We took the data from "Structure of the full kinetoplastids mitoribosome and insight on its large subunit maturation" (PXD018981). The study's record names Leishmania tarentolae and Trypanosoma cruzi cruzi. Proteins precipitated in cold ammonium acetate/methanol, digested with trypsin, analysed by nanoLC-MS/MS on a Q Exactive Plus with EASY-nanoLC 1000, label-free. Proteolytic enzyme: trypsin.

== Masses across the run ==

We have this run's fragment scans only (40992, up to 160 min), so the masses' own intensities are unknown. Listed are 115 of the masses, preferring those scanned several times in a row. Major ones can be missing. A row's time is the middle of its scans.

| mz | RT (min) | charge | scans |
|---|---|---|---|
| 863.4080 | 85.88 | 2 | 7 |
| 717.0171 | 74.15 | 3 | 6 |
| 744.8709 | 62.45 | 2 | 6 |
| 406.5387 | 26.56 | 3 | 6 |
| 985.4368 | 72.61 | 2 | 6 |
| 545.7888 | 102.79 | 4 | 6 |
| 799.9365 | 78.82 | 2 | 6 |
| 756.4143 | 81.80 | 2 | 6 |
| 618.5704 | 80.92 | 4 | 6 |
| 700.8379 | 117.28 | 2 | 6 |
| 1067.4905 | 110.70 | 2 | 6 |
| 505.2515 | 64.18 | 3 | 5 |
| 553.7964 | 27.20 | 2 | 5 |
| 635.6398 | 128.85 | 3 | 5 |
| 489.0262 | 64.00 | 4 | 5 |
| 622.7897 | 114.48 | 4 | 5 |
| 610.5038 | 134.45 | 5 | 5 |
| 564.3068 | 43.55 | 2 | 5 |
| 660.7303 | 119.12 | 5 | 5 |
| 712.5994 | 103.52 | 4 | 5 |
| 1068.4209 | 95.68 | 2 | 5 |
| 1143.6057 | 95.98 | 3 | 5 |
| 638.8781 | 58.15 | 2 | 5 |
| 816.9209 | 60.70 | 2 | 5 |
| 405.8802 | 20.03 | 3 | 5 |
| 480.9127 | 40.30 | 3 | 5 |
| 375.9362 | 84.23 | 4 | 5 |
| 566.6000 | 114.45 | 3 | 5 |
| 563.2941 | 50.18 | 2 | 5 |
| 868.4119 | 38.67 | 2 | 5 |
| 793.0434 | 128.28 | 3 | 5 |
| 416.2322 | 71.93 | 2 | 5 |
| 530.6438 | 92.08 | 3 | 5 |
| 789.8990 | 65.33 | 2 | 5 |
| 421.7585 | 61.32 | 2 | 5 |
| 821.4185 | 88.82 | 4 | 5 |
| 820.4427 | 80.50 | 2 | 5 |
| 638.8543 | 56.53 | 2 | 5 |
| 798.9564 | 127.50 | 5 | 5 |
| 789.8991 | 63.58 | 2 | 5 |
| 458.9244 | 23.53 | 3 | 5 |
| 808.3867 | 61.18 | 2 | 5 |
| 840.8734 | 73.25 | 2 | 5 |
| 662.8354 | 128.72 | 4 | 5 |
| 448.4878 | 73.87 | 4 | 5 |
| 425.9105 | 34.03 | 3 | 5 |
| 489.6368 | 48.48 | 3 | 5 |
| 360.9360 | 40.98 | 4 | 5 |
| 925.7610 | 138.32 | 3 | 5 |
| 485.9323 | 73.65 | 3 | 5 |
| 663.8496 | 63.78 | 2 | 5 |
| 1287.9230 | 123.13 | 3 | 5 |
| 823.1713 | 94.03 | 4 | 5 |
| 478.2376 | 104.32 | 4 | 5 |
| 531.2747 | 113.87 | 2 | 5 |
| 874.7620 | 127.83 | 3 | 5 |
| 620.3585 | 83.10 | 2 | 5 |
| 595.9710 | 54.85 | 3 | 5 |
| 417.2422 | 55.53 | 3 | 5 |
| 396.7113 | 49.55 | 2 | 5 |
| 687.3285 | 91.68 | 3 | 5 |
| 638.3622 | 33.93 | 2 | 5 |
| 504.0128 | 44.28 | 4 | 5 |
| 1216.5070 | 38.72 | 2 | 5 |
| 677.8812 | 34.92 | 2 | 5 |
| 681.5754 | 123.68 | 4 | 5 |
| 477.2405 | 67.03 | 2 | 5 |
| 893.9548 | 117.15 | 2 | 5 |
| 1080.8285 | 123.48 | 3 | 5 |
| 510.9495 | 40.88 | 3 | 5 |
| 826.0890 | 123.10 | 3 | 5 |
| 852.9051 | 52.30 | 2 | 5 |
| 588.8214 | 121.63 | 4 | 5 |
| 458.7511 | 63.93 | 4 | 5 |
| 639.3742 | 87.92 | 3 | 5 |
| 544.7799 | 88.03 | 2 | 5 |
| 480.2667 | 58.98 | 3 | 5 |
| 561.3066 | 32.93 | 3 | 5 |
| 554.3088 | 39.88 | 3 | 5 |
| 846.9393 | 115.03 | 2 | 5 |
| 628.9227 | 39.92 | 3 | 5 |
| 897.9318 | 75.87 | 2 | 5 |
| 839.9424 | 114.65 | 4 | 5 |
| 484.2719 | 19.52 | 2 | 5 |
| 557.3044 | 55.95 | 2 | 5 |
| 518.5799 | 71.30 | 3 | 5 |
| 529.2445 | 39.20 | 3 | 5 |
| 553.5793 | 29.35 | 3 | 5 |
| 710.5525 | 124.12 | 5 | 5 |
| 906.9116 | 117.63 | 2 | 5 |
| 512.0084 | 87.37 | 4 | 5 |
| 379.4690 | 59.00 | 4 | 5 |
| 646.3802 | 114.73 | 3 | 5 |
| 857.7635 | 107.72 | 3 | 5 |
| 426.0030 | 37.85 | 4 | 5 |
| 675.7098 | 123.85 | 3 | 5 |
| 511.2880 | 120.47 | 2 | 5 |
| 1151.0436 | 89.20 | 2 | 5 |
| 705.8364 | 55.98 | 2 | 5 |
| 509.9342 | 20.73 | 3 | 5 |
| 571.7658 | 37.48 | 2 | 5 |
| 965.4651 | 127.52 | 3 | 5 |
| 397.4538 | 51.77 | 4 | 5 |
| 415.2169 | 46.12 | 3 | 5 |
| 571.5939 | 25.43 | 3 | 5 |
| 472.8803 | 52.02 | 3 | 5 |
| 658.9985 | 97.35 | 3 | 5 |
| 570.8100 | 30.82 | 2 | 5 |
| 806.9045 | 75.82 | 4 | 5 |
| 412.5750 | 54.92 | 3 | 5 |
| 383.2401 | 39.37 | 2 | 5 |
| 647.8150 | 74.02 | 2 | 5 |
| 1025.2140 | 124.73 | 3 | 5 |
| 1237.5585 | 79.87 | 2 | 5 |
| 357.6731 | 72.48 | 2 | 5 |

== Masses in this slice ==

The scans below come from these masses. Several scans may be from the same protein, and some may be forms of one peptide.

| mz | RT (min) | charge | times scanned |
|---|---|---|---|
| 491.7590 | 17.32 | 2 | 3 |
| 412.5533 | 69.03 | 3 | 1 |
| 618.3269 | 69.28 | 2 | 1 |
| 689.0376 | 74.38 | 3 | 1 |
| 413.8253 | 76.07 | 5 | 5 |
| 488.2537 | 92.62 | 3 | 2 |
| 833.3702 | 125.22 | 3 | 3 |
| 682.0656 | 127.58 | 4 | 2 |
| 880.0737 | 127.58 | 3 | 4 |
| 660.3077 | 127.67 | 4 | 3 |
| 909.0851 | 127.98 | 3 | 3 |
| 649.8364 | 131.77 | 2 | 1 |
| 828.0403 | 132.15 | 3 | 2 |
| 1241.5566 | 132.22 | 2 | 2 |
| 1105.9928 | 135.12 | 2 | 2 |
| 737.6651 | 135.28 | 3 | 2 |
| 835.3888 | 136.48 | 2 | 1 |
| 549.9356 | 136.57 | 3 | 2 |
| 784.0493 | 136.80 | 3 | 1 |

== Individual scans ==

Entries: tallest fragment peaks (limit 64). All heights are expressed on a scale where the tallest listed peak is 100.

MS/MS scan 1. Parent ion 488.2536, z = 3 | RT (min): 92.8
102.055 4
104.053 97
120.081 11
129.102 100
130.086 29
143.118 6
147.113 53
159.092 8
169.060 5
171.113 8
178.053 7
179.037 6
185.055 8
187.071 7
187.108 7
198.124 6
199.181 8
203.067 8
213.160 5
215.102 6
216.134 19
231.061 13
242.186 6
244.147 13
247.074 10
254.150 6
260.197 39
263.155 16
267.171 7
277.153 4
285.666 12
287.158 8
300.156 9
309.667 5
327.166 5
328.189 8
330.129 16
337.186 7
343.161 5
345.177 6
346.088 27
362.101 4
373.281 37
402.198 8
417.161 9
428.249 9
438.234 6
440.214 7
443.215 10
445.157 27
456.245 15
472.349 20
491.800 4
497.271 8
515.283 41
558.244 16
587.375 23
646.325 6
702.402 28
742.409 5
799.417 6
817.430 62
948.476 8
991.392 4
Peaks accounted for: 147.113 is y1 +K; 260.197 is y2 +L; 373.281 is y3 +L; 472.349 is y4 +V; 587.375 is y5 +D; 702.402 is y6 +D; 817.430 is y7 +D; 948.476 is y8 +M; 216.134 is b2 +SK; 345.177 is b3 +E; 402.198 is b4 +G; 515.283 is b5 +L; 646.325 is b6 +M; 129.102 is y1-H2O; 130.086 is y1-NH3; 242.186 is y2-H2O; 799.417 is y7-H2O; 198.124 is b2-H2O; 327.166 is b3-H2O; 497.271 is b5-H2O; 143.118 is GL-CO internal; 169.060 is EG-H2O internal; 171.113 is GL internal; 187.071 is EG internal; 187.108 is DV-CO internal; 203.067 is DD-CO internal; 213.160 is VL internal; 215.102 is DV internal; 231.061 is DD internal; 247.074 is MD internal; 300.156 is EGL internal; 328.189 is DVL internal; 330.129 is DDV internal; 346.088 is DDD internal; 362.101 is MDD internal; 428.249 is KEGL internal; 443.215 is DDVL internal; 445.157 is DDDV internal; 102.055 is immonium E; 104.053 is immonium M
Top hit: SKEGLMDDDVLLK
Match probability: 0.99
Protein: Chromosome passenger complex (CPC) protein INCENP N terminal (LtaPh_3539500, A0A640KUY9)

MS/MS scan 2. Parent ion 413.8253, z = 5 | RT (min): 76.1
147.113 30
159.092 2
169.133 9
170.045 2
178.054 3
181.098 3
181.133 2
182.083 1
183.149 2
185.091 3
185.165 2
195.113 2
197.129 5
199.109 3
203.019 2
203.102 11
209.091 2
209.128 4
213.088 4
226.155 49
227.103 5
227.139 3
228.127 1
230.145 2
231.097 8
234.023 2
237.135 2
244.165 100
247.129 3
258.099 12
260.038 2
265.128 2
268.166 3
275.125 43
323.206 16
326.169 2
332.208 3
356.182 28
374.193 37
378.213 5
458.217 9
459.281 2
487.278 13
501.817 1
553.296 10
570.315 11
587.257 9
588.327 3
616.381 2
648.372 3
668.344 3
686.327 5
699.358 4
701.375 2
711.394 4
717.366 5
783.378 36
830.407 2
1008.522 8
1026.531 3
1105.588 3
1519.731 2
Peaks accounted for: 147.113 is y1 +K; 244.165 is y2 +P; 701.375 is y5 +WRD; 830.407 is y6 +E; 1026.531 is y8 +PV; 275.125 is b2 +HH; 374.193 is b3 +V; 487.278 is b4 +L; 588.327 is b5 +T; 717.366 is b6 +E; 226.155 is y2-H2O; 227.139 is y2-NH3; 1008.522 is y8-H2O; 356.182 is b3-H2O; 570.315 is b5-H2O; 699.358 is b6-H2O; 247.129 is a2; 459.281 is a4; 169.133 is PV-CO internal; 185.091 is DP-CO internal; 195.113 is PP internal; 197.129 is PV internal; 199.109 is EP-CO internal; 203.102 is TE-CO internal; 209.091 is EP-H2O internal; 213.088 is DP internal; 227.103 is EP internal; 231.097 is TE internal; 237.135 is HV internal; 323.206 is PPK internal; 326.169 is PVE internal; 458.217 is WRD internal; 587.257 is EWRD internal; 648.372 is PPKPVE internal; 783.378 is PVEWRD internal; 159.092 is immonium W
Top hit: HHVLTEPPKPVEWRDPK
Match probability: 0.99
Protein: Chromosome passenger complex (CPC) protein INCENP N terminal (LtaPh_3539500, A0A640KUY9)

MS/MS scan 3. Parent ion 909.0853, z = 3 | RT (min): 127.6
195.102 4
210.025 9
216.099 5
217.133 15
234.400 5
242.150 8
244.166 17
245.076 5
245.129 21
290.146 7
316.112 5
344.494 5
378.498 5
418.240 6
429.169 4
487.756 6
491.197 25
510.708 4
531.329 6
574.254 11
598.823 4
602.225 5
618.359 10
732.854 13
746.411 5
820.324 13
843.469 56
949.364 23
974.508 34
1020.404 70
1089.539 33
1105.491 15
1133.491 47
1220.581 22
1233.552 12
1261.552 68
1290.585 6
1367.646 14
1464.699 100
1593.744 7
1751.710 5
Peaks accounted for: 290.146 is y2 +DR; 418.240 is y3 +K; 531.329 is y4 +L; 618.359 is y5 +S; 746.411 is y6 +Q; 843.469 is y7 +P; 974.508 is y8 +M; 487.756 is y8++; 1089.539 is y9 +D; 1220.581 is y10 +M; 1367.646 is y11 +F; 1464.699 is y12 +P; 732.854 is y12++; 574.254 is b5; 820.324 is b7 +MD; 949.364 is b8 +E; 1020.404 is b9 +A; 510.708 is b9++; 1133.491 is b10 +L; 1261.552 is b11 +Q; 1751.710 is b15; 1105.491 is a10; 1233.552 is a11; 216.099 is SQ internal; 217.133 is PF-CO internal; 242.150 is LQ internal; 245.076 is DE internal; 245.129 is PF internal; 316.112 is DEA internal; 491.197 is PFMD internal
Top hit: SRSQDMDEALQPFMDMPQSLKDR
Match probability: 0.99
Protein: Chromosome passenger complex (CPC) protein INCENP N terminal (LtaPh_3539500, A0A640KUY9)

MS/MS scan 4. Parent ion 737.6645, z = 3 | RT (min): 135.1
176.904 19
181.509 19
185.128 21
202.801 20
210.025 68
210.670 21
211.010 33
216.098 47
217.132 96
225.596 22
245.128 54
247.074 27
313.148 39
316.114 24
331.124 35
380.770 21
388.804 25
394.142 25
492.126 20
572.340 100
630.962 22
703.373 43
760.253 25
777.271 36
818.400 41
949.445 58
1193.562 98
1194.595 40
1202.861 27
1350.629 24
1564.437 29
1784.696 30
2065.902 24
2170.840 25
Peaks accounted for: 572.340 is y5; 703.373 is y6 +M; 818.400 is y7 +D; 949.445 is y8 +M; 1193.562 is y10 +PF; 216.098 is b2 +SQ; 331.124 is b3 +D; 777.271 is b7; 313.148 is PQS internal; 316.114 is DEA internal; 394.142 is FMD internal
Top hit: SQDMDEALQPFMDMPQSLK
Match probability: 0.90
Protein: Chromosome passenger complex (CPC) protein INCENP N terminal (LtaPh_3539500, A0A640KUY9)

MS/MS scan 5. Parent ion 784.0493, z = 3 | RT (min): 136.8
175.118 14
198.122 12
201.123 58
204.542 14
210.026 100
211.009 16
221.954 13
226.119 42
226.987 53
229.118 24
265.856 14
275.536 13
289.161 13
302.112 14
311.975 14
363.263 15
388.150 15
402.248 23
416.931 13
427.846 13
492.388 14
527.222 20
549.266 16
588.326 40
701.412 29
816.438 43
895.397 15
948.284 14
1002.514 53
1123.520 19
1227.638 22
Peaks accounted for: 175.118 is y1 +R; 289.161 is y2 +N; 402.248 is y3 +L; 588.326 is y4 +W; 701.412 is y5 +L; 816.438 is y6 +D; 1002.514 is y7 +W; 1227.638 is y9 +PQ; 229.118 is b2 +DL; 1123.520 is b10; 201.123 is a2; 198.122 is PQ-CO internal; 226.119 is PQ internal; 302.112 is WD internal; 527.222 is PQWD internal
Top hit: DLSQMKSFDAPQWDLWLNR
Match probability: 0.99
Protein: Chromosome passenger complex (CPC) protein INCENP N terminal (LtaPh_3539500, A0A640KUY9)

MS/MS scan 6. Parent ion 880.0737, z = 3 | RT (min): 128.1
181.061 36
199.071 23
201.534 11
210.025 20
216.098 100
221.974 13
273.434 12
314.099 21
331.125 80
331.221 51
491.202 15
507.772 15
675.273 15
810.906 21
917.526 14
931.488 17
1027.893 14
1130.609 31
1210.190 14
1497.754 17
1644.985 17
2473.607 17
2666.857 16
Against scan 4, this peptide measures about 427.23 Da heavier. Recurring here: that scan's b2 and b3. Shifted by that mass: scan 4's y6 to 1130.609 (y9 here).
Peaks accounted for: 331.221 is y2 +RR; 1130.609 is y9; 810.906 is y13++; 931.488 is y15++ +LQ; 216.098 is b2 +SQ; 331.125 is b3 +D; 199.071 is b2-NH3; 314.099 is b3-NH3
Top hit: SQDMDEALQPFMDMPQSLKDRR
Match probability: 0.90
Protein: Chromosome passenger complex (CPC) protein INCENP N terminal (LtaPh_3539500, A0A640KUY9)

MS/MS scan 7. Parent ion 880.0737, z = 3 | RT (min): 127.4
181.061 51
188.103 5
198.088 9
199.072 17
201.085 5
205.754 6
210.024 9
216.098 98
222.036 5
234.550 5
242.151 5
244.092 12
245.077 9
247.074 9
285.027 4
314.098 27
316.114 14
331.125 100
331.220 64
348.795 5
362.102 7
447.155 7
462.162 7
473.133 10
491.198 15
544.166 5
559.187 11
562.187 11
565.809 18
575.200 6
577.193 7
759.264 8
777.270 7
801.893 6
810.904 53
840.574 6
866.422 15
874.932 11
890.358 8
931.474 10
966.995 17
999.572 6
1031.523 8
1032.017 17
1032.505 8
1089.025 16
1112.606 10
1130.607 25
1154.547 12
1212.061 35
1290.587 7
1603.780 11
Same precursor as scan 6. The peaks in common include that scan's b2, b3, y2, y9, y13++ and y15++.
Peaks accounted for: 331.220 is y2 +RR; 999.572 is y8; 1130.607 is y9 +M; 565.809 is y9++; 810.904 is y13++; 874.932 is y14++ +Q; 931.474 is y15++ +L; 966.995 is y16++ +A; 1031.523 is y17++ +E; 1089.025 is y18++ +D; 1154.547 is y19++ +M; 1212.061 is y20++ +D; 216.098 is b2 +SQ; 331.125 is b3 +D; 462.162 is b4 +M; 577.193 is b5 +D; 777.270 is b7 +EA; 890.358 is b8 +L; 1112.606 is y9-H2O; 1603.780 is y13-NH3; 801.893 is y13-H2O++; 866.422 is y14-NH3++; 198.088 is b2-H2O; 199.072 is b2-NH3; 314.098 is b3-NH3; 559.187 is b5-H2O; 759.264 is b7-H2O; 188.103 is a2; 201.085 is EA internal; 242.151 is LQ internal; 244.092 is QD internal; 245.077 is DE internal; 247.074 is DM internal; 316.114 is DEA internal; 362.102 is DMD internal; 447.155 is MDEA internal; 491.198 is PFMD internal; 1032.017 is y17++ isotope
Top hit: SQDMDEALQPFMDMPQSLKDRR
Match probability: 0.99
Protein: Chromosome passenger complex (CPC) protein INCENP N terminal (LtaPh_3539500, A0A640KUY9)

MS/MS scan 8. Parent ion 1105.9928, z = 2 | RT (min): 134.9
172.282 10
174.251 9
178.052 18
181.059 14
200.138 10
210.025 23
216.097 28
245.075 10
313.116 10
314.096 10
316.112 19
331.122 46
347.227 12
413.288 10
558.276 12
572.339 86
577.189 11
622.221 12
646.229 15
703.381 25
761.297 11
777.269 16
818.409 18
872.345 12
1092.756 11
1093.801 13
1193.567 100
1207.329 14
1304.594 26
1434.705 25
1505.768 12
The same neutral mass as scan 4, in a different charge state and at about the same time. Recurring here: that scan's b2, b3, b7, y5, y6, y7 and y10.
Peaks accounted for: 347.227 is y3 +SLK; 572.339 is y5 +PQ; 703.381 is y6 +M; 818.409 is y7 +D; 1193.567 is y10 +PFM; 1434.705 is y12 +LQ; 216.097 is b2 +SQ; 331.122 is b3 +D; 577.189 is b5 +MD; 777.269 is b7 +EA; 1304.594 is y11-NH3; 313.116 is b3-H2O; 314.096 is b3-NH3; 872.345 is b8-H2O; 245.075 is DE internal; 316.112 is DEA internal
Top hit: SQDMDEALQPFMDMPQSLK
Match probability: 0.99
Protein: Chromosome passenger complex (CPC) protein INCENP N terminal (LtaPh_3539500, A0A640KUY9)

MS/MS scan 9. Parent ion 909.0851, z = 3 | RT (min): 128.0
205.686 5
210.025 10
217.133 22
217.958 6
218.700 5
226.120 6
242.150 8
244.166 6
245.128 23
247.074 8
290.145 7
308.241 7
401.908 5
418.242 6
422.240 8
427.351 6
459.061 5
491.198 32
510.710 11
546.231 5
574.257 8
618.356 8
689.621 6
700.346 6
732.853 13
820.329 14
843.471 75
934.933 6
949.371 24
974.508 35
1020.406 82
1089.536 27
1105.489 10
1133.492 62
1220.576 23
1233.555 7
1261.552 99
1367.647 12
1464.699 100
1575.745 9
Same precursor as scan 3 and at about the same time. The peaks in common include that scan's y5, y7, y8, y9, y10, y11, y12 and y12++.
Peaks accounted for: 290.145 is y2 +DR; 418.242 is y3 +K; 618.356 is y5 +SL; 843.471 is y7 +PQ; 422.240 is y7++; 974.508 is y8 +M; 1089.536 is y9 +D; 1220.576 is y10 +M; 1367.647 is y11 +F; 1464.699 is y12 +P; 732.853 is y12++; 574.257 is b5; 820.329 is b7 +MD; 949.371 is b8 +E; 1020.406 is b9 +A; 510.710 is b9++; 1133.492 is b10 +L; 1261.552 is b11 +Q; 1575.745 is y13-NH3; 1105.489 is a10; 1233.555 is a11; 217.133 is PF-CO internal; 226.120 is QP internal; 242.150 is LQ internal; 245.128 is PF internal; 247.074 is DM internal; 491.198 is PFMD internal
Top hit: SRSQDMDEALQPFMDMPQSLKDR
Match probability: 0.99
Protein: Chromosome passenger complex (CPC) protein INCENP N terminal (LtaPh_3539500, A0A640KUY9)

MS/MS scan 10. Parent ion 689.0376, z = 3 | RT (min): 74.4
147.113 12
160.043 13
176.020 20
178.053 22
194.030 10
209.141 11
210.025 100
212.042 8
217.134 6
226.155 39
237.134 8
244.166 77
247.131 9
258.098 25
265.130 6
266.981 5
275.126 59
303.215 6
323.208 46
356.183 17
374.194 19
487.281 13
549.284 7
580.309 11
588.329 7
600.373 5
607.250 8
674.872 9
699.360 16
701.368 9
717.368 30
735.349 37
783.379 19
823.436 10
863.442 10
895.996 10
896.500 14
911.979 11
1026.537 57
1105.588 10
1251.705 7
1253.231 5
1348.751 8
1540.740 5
The same neutral mass as scan 2, at another charge, but 2 min earlier. Recurring here: that scan's b3, b4, b5, b6, y1, y2, y5 and y8.
Peaks accounted for: 147.113 is y1 +K; 244.166 is y2 +P; 701.368 is y5 +WRD; 1026.537 is y8 +PVE; 1348.751 is y11 +PPK; 674.872 is y11++; 895.996 is y15++; 275.126 is b2 +HH; 374.194 is b3 +V; 487.281 is b4 +L; 588.329 is b5 +T; 717.368 is b6 +E; 226.155 is y2-H2O; 356.183 is b3-H2O; 699.360 is b6-H2O; 247.131 is a2; 209.141 is HV-CO internal; 237.134 is HV internal; 323.208 is PPK internal; 783.379 is PVEWRD internal; 896.500 is y15++ isotope
Top hit: HHVLTEPPKPVEWRDPK
Match probability: 0.99
Protein: Chromosome passenger complex (CPC) protein INCENP N terminal (LtaPh_3539500, A0A640KUY9)

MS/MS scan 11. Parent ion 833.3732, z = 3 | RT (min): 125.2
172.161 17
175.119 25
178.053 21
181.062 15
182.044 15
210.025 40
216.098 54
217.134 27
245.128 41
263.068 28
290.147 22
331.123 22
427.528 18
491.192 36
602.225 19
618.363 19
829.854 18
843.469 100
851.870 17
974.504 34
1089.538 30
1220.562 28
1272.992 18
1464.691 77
Against scan 9, this peptide measures about 227.14 Da lighter. Recurring here: that scan's y2, y5, y7, y8, y9, y10 and y12.
Peaks accounted for: 175.119 is y1 +R; 290.147 is y2 +D; 618.363 is y5 +SLK; 843.469 is y7 +PQ; 974.504 is y8 +M; 1089.538 is y9 +D; 1220.562 is y10 +M; 1464.691 is y12 +PF; 216.098 is b2 +SQ; 331.123 is b3 +D; 217.134 is PF-CO internal; 245.128 is PF internal; 263.068 is DM[Oxidation] internal; 491.192 is PFMD internal
Top hit: SQDM[Oxidation]DEALQPFMDMPQSLKDR
Match probability: 0.98
Protein: Chromosome passenger complex (CPC) protein INCENP N terminal (LtaPh_3539500, A0A640KUY9)

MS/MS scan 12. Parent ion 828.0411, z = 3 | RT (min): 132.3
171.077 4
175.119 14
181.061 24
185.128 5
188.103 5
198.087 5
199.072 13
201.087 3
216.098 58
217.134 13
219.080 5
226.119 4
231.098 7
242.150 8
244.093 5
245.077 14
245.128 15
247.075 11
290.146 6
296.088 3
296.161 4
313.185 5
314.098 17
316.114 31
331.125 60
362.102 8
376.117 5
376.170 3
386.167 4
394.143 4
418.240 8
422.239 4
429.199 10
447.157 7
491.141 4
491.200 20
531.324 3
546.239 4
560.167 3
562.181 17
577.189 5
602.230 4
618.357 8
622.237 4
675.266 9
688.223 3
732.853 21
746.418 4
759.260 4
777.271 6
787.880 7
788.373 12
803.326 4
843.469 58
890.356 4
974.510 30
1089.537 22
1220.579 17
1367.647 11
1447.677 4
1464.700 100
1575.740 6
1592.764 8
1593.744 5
Against scan 11, this peptide measures about 16.00 Da lighter. Shared peaks include that scan's y1, y2, y5, y7, y8, y9, y10 and y12.
Peaks accounted for: 175.119 is y1 +R; 290.146 is y2 +D; 418.240 is y3 +K; 531.324 is y4 +L; 618.357 is y5 +S; 746.418 is y6 +Q; 843.469 is y7 +P; 422.239 is y7++; 974.510 is y8 +M; 1089.537 is y9 +D; 1220.579 is y10 +M; 1367.647 is y11 +F; 1464.700 is y12 +P; 732.853 is y12++; 1592.764 is y13 +Q; 216.098 is b2 +SQ; 331.125 is b3 +D; 577.189 is b5 +MD; 777.271 is b7 +EA; 890.356 is b8 +L; 1447.677 is y12-NH3; 1575.740 is y13-NH3; 787.880 is y13-H2O++; 788.373 is y13-NH3++; 198.087 is b2-H2O; 199.072 is b2-NH3; 314.098 is b3-NH3; 560.167 is b5-NH3; 688.223 is b6-H2O; 759.260 is b7-H2O; 188.103 is a2; 185.128 is AL internal; 201.087 is EA internal; 217.134 is PF-CO internal; 219.080 is DM-CO internal; 226.119 is QP internal; 242.150 is LQ internal; 244.093 is QD internal; 245.077 is DE internal; 245.128 is PF internal; 247.075 is DM internal; 313.185 is ALQ internal; 316.114 is DEA internal; 362.102 is DMD internal; 376.117 is MDE internal; 376.170 is PFM internal; 394.143 is FMD internal; 429.199 is DEAL internal; 447.157 is MDEA internal; 491.141 is DMDE internal; 491.200 is PFMD internal; 622.237 is PFMDM internal
Top hit: SQDMDEALQPFMDMPQSLKDR
Match probability: 0.99
Protein: Chromosome passenger complex (CPC) protein INCENP N terminal (LtaPh_3539500, A0A640KUY9)

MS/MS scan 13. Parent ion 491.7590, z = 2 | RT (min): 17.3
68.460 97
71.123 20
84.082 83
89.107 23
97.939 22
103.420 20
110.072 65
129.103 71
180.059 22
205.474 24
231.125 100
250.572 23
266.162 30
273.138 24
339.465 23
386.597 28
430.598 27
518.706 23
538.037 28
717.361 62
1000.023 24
Peaks accounted for: 717.361 is y6; 266.162 is b2 +KH; 129.103 is y1-H2O; 84.082 is immonium K-NH3; 110.072 is immonium H
Top hit: KHPATWDK
Match probability: 0.60
Protein: Chromosome passenger complex (CPC) protein INCENP N terminal (LtaPh_3539500, A0A640KUY9), if the peptide is right

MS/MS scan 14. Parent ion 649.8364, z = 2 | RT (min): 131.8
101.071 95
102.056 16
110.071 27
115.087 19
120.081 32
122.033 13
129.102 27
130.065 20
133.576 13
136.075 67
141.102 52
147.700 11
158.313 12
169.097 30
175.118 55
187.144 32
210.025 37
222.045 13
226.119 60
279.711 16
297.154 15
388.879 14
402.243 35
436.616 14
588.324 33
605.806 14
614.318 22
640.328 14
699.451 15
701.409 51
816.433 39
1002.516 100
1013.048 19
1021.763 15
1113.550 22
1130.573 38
Against scan 5, this peptide measures about 1051.47 Da lighter. The peaks in common include that scan's y1, y3, y4, y5, y6 and y7.
Peaks accounted for: 175.118 is y1 +R; 402.243 is y3 +LN; 588.324 is y4 +W; 701.409 is y5 +L; 816.433 is y6 +D; 1002.516 is y7 +W; 1130.573 is y8 +Q; 614.318 is y9++ +P; 169.097 is b2 +AP; 297.154 is b3 +Q; 1113.550 is y8-NH3; 605.806 is y9-NH3++; 141.102 is a2; 226.119 is PQ internal; 101.071 is immonium Q
Top hit: APQWDLWLNR
Match probability: 0.99
Protein: Chromosome passenger complex (CPC) protein INCENP N terminal (LtaPh_3539500, A0A640KUY9)

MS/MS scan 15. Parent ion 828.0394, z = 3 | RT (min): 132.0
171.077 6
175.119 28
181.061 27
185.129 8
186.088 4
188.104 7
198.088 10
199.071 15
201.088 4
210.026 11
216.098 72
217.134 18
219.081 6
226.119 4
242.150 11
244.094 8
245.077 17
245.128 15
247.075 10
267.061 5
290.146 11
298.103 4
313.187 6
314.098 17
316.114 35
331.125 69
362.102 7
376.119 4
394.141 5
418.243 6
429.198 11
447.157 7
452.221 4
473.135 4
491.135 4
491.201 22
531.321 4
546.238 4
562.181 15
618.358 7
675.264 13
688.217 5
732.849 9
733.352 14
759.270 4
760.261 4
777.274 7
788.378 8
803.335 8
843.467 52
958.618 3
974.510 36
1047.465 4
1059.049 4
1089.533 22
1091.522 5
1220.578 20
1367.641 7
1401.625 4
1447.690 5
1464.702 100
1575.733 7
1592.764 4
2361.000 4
Same precursor as scan 12 and at about the same time. Recurring here: scan 12's y7, y8, y9, y10, y11, y12, y12++ and y13.
Peaks accounted for: 175.119 is y1 +R; 290.146 is y2 +D; 418.243 is y3 +K; 531.321 is y4 +L; 618.358 is y5 +S; 843.467 is y7 +PQ; 974.510 is y8 +M; 1089.533 is y9 +D; 1220.578 is y10 +M; 1367.641 is y11 +F; 1464.702 is y12 +P; 732.849 is y12++; 1592.764 is y13 +Q; 216.098 is b2 +SQ; 331.125 is b3 +D; 777.274 is b7; 1447.690 is y12-NH3; 1575.733 is y13-NH3; 788.378 is y13-NH3++; 198.088 is b2-H2O; 199.071 is b2-NH3; 314.098 is b3-NH3; 688.217 is b6-H2O; 759.270 is b7-H2O; 188.104 is a2; 185.129 is AL internal; 201.088 is EA internal; 217.134 is PF-CO internal; 219.081 is DM-CO internal; 226.119 is QP internal; 242.150 is LQ internal; 244.094 is QD internal; 245.077 is DE internal; 245.128 is PF internal; 247.075 is DM internal; 298.103 is DEA-H2O internal; 313.187 is ALQ internal; 316.114 is DEA internal; 362.102 is DMD internal; 376.119 is MDE internal; 394.141 is FMD internal; 429.198 is DEAL internal; 447.157 is MDEA internal; 733.352 is y12++ isotope
Top hit: SQDMDEALQPFMDMPQSLKDR
Match probability: 0.99
Protein: Chromosome passenger complex (CPC) protein INCENP N terminal (LtaPh_3539500, A0A640KUY9)

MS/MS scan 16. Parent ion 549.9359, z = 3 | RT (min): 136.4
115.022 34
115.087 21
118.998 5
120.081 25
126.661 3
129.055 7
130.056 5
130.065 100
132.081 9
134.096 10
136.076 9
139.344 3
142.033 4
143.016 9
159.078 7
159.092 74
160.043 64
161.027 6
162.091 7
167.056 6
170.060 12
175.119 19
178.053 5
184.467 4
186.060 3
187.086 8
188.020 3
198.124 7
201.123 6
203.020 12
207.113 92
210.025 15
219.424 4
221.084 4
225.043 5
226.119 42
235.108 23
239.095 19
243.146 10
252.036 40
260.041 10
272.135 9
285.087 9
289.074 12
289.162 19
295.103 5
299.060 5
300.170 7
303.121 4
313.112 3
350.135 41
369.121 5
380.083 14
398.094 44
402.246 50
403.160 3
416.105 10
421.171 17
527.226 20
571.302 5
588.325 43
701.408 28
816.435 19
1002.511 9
Relative to scan 14, this peptide measures about 349.13 Da heavier. Shared peaks include scan 14's y1, y3, y4, y5, y6 and y7.
Peaks accounted for: 175.119 is y1 +R; 289.162 is y2 +N; 402.246 is y3 +L; 588.325 is y4 +W; 701.408 is y5 +L; 816.435 is y6 +D; 1002.511 is y7 +W; 235.108 is b2 +SF; 350.135 is b3 +D; 421.171 is b4 +A; 272.135 is y2-NH3; 571.302 is y4-NH3; 403.160 is b4-H2O; 207.113 is a2; 198.124 is PQ-CO internal; 226.119 is PQ internal; 300.170 is LW internal; 527.226 is PQWD internal; 120.081 is immonium F; 159.092 is immonium W
Top hit: SFDAPQWDLWLNR
Match probability: 0.99
Protein: Chromosome passenger complex (CPC) protein INCENP N terminal (LtaPh_3539500, A0A640KUY9)

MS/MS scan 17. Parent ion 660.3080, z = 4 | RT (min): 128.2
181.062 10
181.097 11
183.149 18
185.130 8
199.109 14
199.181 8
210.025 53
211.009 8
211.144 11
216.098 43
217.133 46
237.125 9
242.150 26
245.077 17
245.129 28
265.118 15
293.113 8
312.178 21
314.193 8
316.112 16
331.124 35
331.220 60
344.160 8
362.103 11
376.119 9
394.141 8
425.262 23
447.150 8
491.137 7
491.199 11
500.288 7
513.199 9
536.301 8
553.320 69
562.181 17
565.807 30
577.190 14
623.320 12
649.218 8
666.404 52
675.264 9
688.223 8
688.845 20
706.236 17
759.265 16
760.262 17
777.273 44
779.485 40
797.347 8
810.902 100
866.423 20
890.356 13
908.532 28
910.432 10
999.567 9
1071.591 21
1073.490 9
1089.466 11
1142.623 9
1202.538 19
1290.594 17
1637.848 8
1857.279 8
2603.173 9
Same neutral mass as scan 6, in a different charge state and at about the same time. Recurring here: that scan's b2, b3, y2 and y13++.
Peaks accounted for: 331.220 is y2 +RR; 999.567 is y8; 500.288 is y8++; 565.807 is y9++ +M; 623.320 is y10++ +D; 688.845 is y11++ +M; 810.902 is y13++ +PF; 216.098 is b2 +SQ; 331.124 is b3 +D; 577.190 is b5 +MD; 706.236 is b6 +E; 777.273 is b7 +A; 890.356 is b8 +L; 314.193 is y2-NH3; 866.423 is y14-NH3++; 688.223 is b6-H2O; 759.265 is b7-H2O; 316.112 is DEA internal; 362.103 is DMD internal; 376.119 is MDE internal; 394.141 is FMD internal; 447.150 is MDEA internal; 491.199 is PFMD internal
Top hit: SQDMDEALQPFMDMPQSLKDRR
Match probability: 0.99
Protein: Chromosome passenger complex (CPC) protein INCENP N terminal (LtaPh_3539500, A0A640KUY9)

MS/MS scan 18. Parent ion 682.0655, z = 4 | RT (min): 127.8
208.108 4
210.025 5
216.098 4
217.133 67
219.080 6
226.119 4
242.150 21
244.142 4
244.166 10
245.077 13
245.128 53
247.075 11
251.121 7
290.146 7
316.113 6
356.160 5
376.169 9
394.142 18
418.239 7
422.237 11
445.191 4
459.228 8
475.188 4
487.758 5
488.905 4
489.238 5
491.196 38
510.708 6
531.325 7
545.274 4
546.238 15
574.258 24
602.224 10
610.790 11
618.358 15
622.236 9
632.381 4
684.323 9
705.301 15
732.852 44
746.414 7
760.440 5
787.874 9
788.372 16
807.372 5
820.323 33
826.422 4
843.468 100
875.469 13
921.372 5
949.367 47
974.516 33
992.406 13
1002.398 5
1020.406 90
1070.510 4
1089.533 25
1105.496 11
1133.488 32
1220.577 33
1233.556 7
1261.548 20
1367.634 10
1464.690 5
Same neutral mass as scan 9, in a different charge state and at about the same time. The peaks in common include scan 9's y7, y7++, y8, y9, y10, y11, y12 and y12++.
Peaks accounted for: 290.146 is y2 +DR; 418.239 is y3 +K; 531.325 is y4 +L; 618.358 is y5 +S; 746.414 is y6 +Q; 843.468 is y7 +P; 422.237 is y7++; 974.516 is y8 +M; 487.758 is y8++; 1089.533 is y9 +D; 545.274 is y9++; 1220.577 is y10 +M; 610.790 is y10++; 1367.634 is y11 +F; 684.323 is y11++; 1464.690 is y12 +P; 732.852 is y12++; 488.905 is y12+++; 244.142 is b2 +SR; 459.228 is b4 +SQ; 574.258 is b5 +D; 705.301 is b6 +M; 820.323 is b7 +D; 949.367 is b8 +E; 475.188 is b8++; 1020.406 is b9 +A; 510.708 is b9++; 1133.488 is b10 +L; 1261.548 is b11 +Q; 787.874 is y13-H2O++; 788.372 is y13-NH3++; 1002.398 is b9-H2O; 921.372 is a8; 992.406 is a9; 1105.496 is a10; 1233.556 is a11; 216.098 is SQ internal; 217.133 is PF-CO internal; 219.080 is DM-CO internal; 226.119 is QP internal; 242.150 is LQ internal; 245.077 is DE internal; 245.128 is PF internal; 247.075 is DM internal; 316.113 is DEA internal; 376.169 is PFM internal; 394.142 is FMD internal; 491.196 is PFMD internal; 622.236 is PFMDM internal; 489.238 is y12+++ isotope
Top hit: SRSQDMDEALQPFMDMPQSLKDR
Match probability: 0.99
Protein: Chromosome passenger complex (CPC) protein INCENP N terminal (LtaPh_3539500, A0A640KUY9)

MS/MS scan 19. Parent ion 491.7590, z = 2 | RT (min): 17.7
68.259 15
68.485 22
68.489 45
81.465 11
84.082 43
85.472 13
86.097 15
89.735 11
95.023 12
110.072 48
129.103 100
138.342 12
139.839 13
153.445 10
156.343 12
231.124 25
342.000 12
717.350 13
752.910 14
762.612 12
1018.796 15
Peaks accounted for: 717.350 is y6; 129.103 is y1-H2O; 84.082 is immonium K-NH3; 110.072 is immonium H
Top hit: KHPATWDK
Match probability: 0.60
Protein: Chromosome passenger complex (CPC) protein INCENP N terminal (LtaPh_3539500, A0A640KUY9), if the peptide is right

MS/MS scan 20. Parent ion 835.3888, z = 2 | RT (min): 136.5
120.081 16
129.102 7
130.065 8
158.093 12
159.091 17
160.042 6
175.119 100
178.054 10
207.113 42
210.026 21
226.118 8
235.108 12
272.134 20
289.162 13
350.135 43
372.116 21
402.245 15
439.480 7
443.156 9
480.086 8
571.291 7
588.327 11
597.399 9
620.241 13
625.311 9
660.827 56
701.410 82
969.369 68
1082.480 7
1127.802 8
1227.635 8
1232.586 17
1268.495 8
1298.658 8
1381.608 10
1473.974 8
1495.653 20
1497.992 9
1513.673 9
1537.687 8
Compared with scan 16, the neutral mass is about 21.98 Da heavier. The peaks in common include scan 16's b2, y1, y2, y3, y4 and y5. Shifted by that mass: that scan's b3 to 372.116, b4 to 443.156.
Peaks accounted for: 175.119 is y1 +R; 289.162 is y2 +N; 402.245 is y3 +L; 588.327 is y4 +W; 701.410 is y5 +L; 1227.635 is y9; 1298.658 is y10 +A; 235.108 is b2 +SF; 372.116 is b3 +D[Cation:Na]; 443.156 is b4 +A; 969.369 is b8; 1381.608 is b11 +LWL; 1495.653 is b12 +N; 158.093 is y1-NH3; 272.134 is y2-NH3; 571.291 is y4-NH3; 207.113 is a2; 226.118 is PQ internal; 120.081 is immonium F; 159.091 is immonium W
Top hit: SFDAPQWDLWLNR with a sodium ion in place of a proton (+21.982 Da); the site is not settled
Match probability: 0.90
Protein: Chromosome passenger complex (CPC) protein INCENP N terminal (LtaPh_3539500, A0A640KUY9)

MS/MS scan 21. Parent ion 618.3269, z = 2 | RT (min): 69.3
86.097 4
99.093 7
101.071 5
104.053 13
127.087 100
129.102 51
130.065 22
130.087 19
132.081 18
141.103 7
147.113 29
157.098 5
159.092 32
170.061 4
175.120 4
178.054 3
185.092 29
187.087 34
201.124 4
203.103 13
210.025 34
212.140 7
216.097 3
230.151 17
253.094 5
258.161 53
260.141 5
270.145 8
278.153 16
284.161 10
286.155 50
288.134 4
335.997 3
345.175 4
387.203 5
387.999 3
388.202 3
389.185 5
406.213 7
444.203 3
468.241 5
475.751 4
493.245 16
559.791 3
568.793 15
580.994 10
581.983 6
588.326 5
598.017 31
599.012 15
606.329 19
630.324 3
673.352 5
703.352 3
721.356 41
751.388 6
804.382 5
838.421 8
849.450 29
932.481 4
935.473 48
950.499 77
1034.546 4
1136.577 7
Peaks accounted for: 147.113 is y1 +K; 278.153 is y2 +M; 406.213 is y3 +Q; 493.245 is y4 +S; 606.329 is y5 +L; 721.356 is y6 +D; 849.450 is y7 +K; 950.499 is y8 +T; 475.751 is y8++; 1136.577 is y9 +W; 568.793 is y9++; 286.155 is b2 +VW; 387.203 is b3 +T; 630.324 is b5 +KD; 129.102 is y1-H2O; 130.087 is y1-NH3; 260.141 is y2-H2O; 388.202 is y3-H2O; 389.185 is y3-NH3; 703.352 is y6-H2O; 932.481 is y8-H2O; 559.791 is y9-H2O++; 258.161 is a2; 201.124 is LS internal; 212.140 is TK-H2O internal; 216.097 is SQ internal; 230.151 is TK internal; 288.134 is WT internal; 345.175 is TKD internal; 86.097 is immonium L/I; 101.071 is immonium Q; 104.053 is immonium M; 159.092 is immonium W
Top hit: VWTKDLSQMK
Match probability: 0.99
Protein: Chromosome passenger complex (CPC) protein INCENP N terminal (LtaPh_3539500, A0A640KUY9)
Probably mixed in: TTVPSYYHIR [z=2] - 175.120 is y1; 203.103 is b2; 588.326 is y4; 751.388 is y5; 838.421 is y6; 935.473 is y7; 1034.546 is y8

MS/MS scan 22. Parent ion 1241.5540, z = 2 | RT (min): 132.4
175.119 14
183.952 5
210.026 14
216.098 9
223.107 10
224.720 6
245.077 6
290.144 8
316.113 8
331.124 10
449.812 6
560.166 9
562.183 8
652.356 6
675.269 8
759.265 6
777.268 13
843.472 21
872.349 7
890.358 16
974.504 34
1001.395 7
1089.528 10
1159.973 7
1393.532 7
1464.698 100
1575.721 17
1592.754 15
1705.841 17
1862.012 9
The same neutral mass as scan 15, at another charge and at about the same time. Shared peaks include scan 15's b7, y1, y2, y7, y8, y9, y12 and y13.
Peaks accounted for: 175.119 is y1 +R; 290.144 is y2 +D; 843.472 is y7; 974.504 is y8 +M; 1089.528 is y9 +D; 1464.698 is y12 +PFM; 1592.754 is y13 +Q; 1705.841 is y14 +L; 216.098 is b2 +SQ; 331.124 is b3 +D; 777.268 is b7; 890.358 is b8 +L; 1575.721 is y13-NH3; 560.166 is b5-NH3; 759.265 is b7-H2O; 872.349 is b8-H2O; 1001.395 is b9-NH3; 245.077 is DE internal; 316.113 is DEA internal
Top hit: SQDMDEALQPFMDMPQSLKDR
Match probability: 0.99
Protein: Chromosome passenger complex (CPC) protein INCENP N terminal (LtaPh_3539500, A0A640KUY9)

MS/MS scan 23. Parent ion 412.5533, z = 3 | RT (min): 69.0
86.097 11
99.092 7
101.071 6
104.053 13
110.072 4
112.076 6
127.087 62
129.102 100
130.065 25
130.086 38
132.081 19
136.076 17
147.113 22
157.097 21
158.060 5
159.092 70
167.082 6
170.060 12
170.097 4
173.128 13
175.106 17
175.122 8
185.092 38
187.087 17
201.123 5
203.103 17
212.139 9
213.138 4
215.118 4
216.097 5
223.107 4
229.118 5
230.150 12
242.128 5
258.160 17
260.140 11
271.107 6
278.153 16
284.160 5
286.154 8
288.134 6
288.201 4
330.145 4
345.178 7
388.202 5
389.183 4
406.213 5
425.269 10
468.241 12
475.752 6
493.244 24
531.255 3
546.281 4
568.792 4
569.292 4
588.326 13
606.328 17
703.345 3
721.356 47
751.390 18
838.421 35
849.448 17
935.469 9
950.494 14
The same neutral mass as scan 21, at another charge and at about the same time. Recurring here: that scan's y3, y4, y5, y6, y7, y8, y8++ and y9++.
Peaks accounted for: 147.113 is y1 +K; 278.153 is y2 +M; 406.213 is y3 +Q; 493.244 is y4 +S; 606.328 is y5 +L; 721.356 is y6 +D; 849.448 is y7 +K; 950.494 is y8 +T; 475.752 is y8++; 568.792 is y9++ +W; 286.154 is b2 +VW; 129.102 is y1-H2O; 130.086 is y1-NH3; 388.202 is y3-H2O; 389.183 is y3-NH3; 703.345 is y6-H2O; 258.160 is a2; 345.178 is TKD internal; 531.255 is WTKD internal; 86.097 is immonium L/I; 101.071 is immonium Q; 104.053 is immonium M; 159.092 is immonium W; 569.292 is y9++ isotope
Top hit: VWTKDLSQMK
Match probability: 0.99
Protein: Chromosome passenger complex (CPC) protein INCENP N terminal (LtaPh_3539500, A0A640KUY9)
Probably mixed in: TTVPSYYHIR [z=3] - 203.103 is b2; 288.201 is y2; 588.326 is y4; 751.390 is y5; 838.421 is y6; 935.469 is y7

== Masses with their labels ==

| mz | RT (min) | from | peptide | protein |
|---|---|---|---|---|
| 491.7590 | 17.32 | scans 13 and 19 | KHPATWDK (uncertain) | Chromosome passenger complex (CPC) protein INCENP N terminal (A0A640KUY9), if the peptide is right |
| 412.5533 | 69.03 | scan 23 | VWTKDLSQMK | Chromosome passenger complex (CPC) protein INCENP N terminal (A0A640KUY9) |
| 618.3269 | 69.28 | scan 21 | VWTKDLSQMK | Chromosome passenger complex (CPC) protein INCENP N terminal (A0A640KUY9) |
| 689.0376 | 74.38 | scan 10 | HHVLTEPPKPVEWRDPK | Chromosome passenger complex (CPC) protein INCENP N terminal (A0A640KUY9) |
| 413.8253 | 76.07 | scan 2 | HHVLTEPPKPVEWRDPK | Chromosome passenger complex (CPC) protein INCENP N terminal (A0A640KUY9) |
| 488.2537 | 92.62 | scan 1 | SKEGLMDDDVLLK | Chromosome passenger complex (CPC) protein INCENP N terminal (A0A640KUY9) |
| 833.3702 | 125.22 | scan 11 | SQDM[Oxidation]DEALQPFMDMPQSLKDR | Chromosome passenger complex (CPC) protein INCENP N terminal (A0A640KUY9) |
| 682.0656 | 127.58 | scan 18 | SRSQDMDEALQPFMDMPQSLKDR | Chromosome passenger complex (CPC) protein INCENP N terminal (A0A640KUY9) |
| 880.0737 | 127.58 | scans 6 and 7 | SQDMDEALQPFMDMPQSLKDRR | Chromosome passenger complex (CPC) protein INCENP N terminal (A0A640KUY9) |
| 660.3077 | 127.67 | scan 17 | SQDMDEALQPFMDMPQSLKDRR | Chromosome passenger complex (CPC) protein INCENP N terminal (A0A640KUY9) |
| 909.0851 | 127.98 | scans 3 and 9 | SRSQDMDEALQPFMDMPQSLKDR | Chromosome passenger complex (CPC) protein INCENP N terminal (A0A640KUY9) |
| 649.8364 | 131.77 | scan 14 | APQWDLWLNR | Chromosome passenger complex (CPC) protein INCENP N terminal (A0A640KUY9) |
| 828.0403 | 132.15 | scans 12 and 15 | SQDMDEALQPFMDMPQSLKDR | Chromosome passenger complex (CPC) protein INCENP N terminal (A0A640KUY9) |
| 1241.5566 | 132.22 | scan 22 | SQDMDEALQPFMDMPQSLKDR | Chromosome passenger complex (CPC) protein INCENP N terminal (A0A640KUY9) |
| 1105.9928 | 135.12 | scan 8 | SQDMDEALQPFMDMPQSLK | Chromosome passenger complex (CPC) protein INCENP N terminal (A0A640KUY9) |
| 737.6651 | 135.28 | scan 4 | SQDMDEALQPFMDMPQSLK | Chromosome passenger complex (CPC) protein INCENP N terminal (A0A640KUY9) |
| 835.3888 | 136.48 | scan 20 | SFDAPQWDLWLNR and a sodium ion in place of a proton (+21.982 Da), position not fixed by the fragments | Chromosome passenger complex (CPC) protein INCENP N terminal (A0A640KUY9) |
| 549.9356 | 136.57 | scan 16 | SFDAPQWDLWLNR | Chromosome passenger complex (CPC) protein INCENP N terminal (A0A640KUY9) |
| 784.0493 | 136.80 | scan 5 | DLSQMKSFDAPQWDLWLNR | Chromosome passenger complex (CPC) protein INCENP N terminal (A0A640KUY9) |

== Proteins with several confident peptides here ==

- Scans 1, 2, 3, 4, 5, 6, 7, 8, 9, 10, 11, 12, 14, 15, 16, 17, 18, 20, 21, 22 and 23: 10 peptides of Chromosome passenger complex (CPC) protein INCENP N terminal (LtaPh_3539500, A0A640KUY9). These scans cover residues 26-89 and 139-151 of its 604 residues. Scans 13 and 19 may belong here too.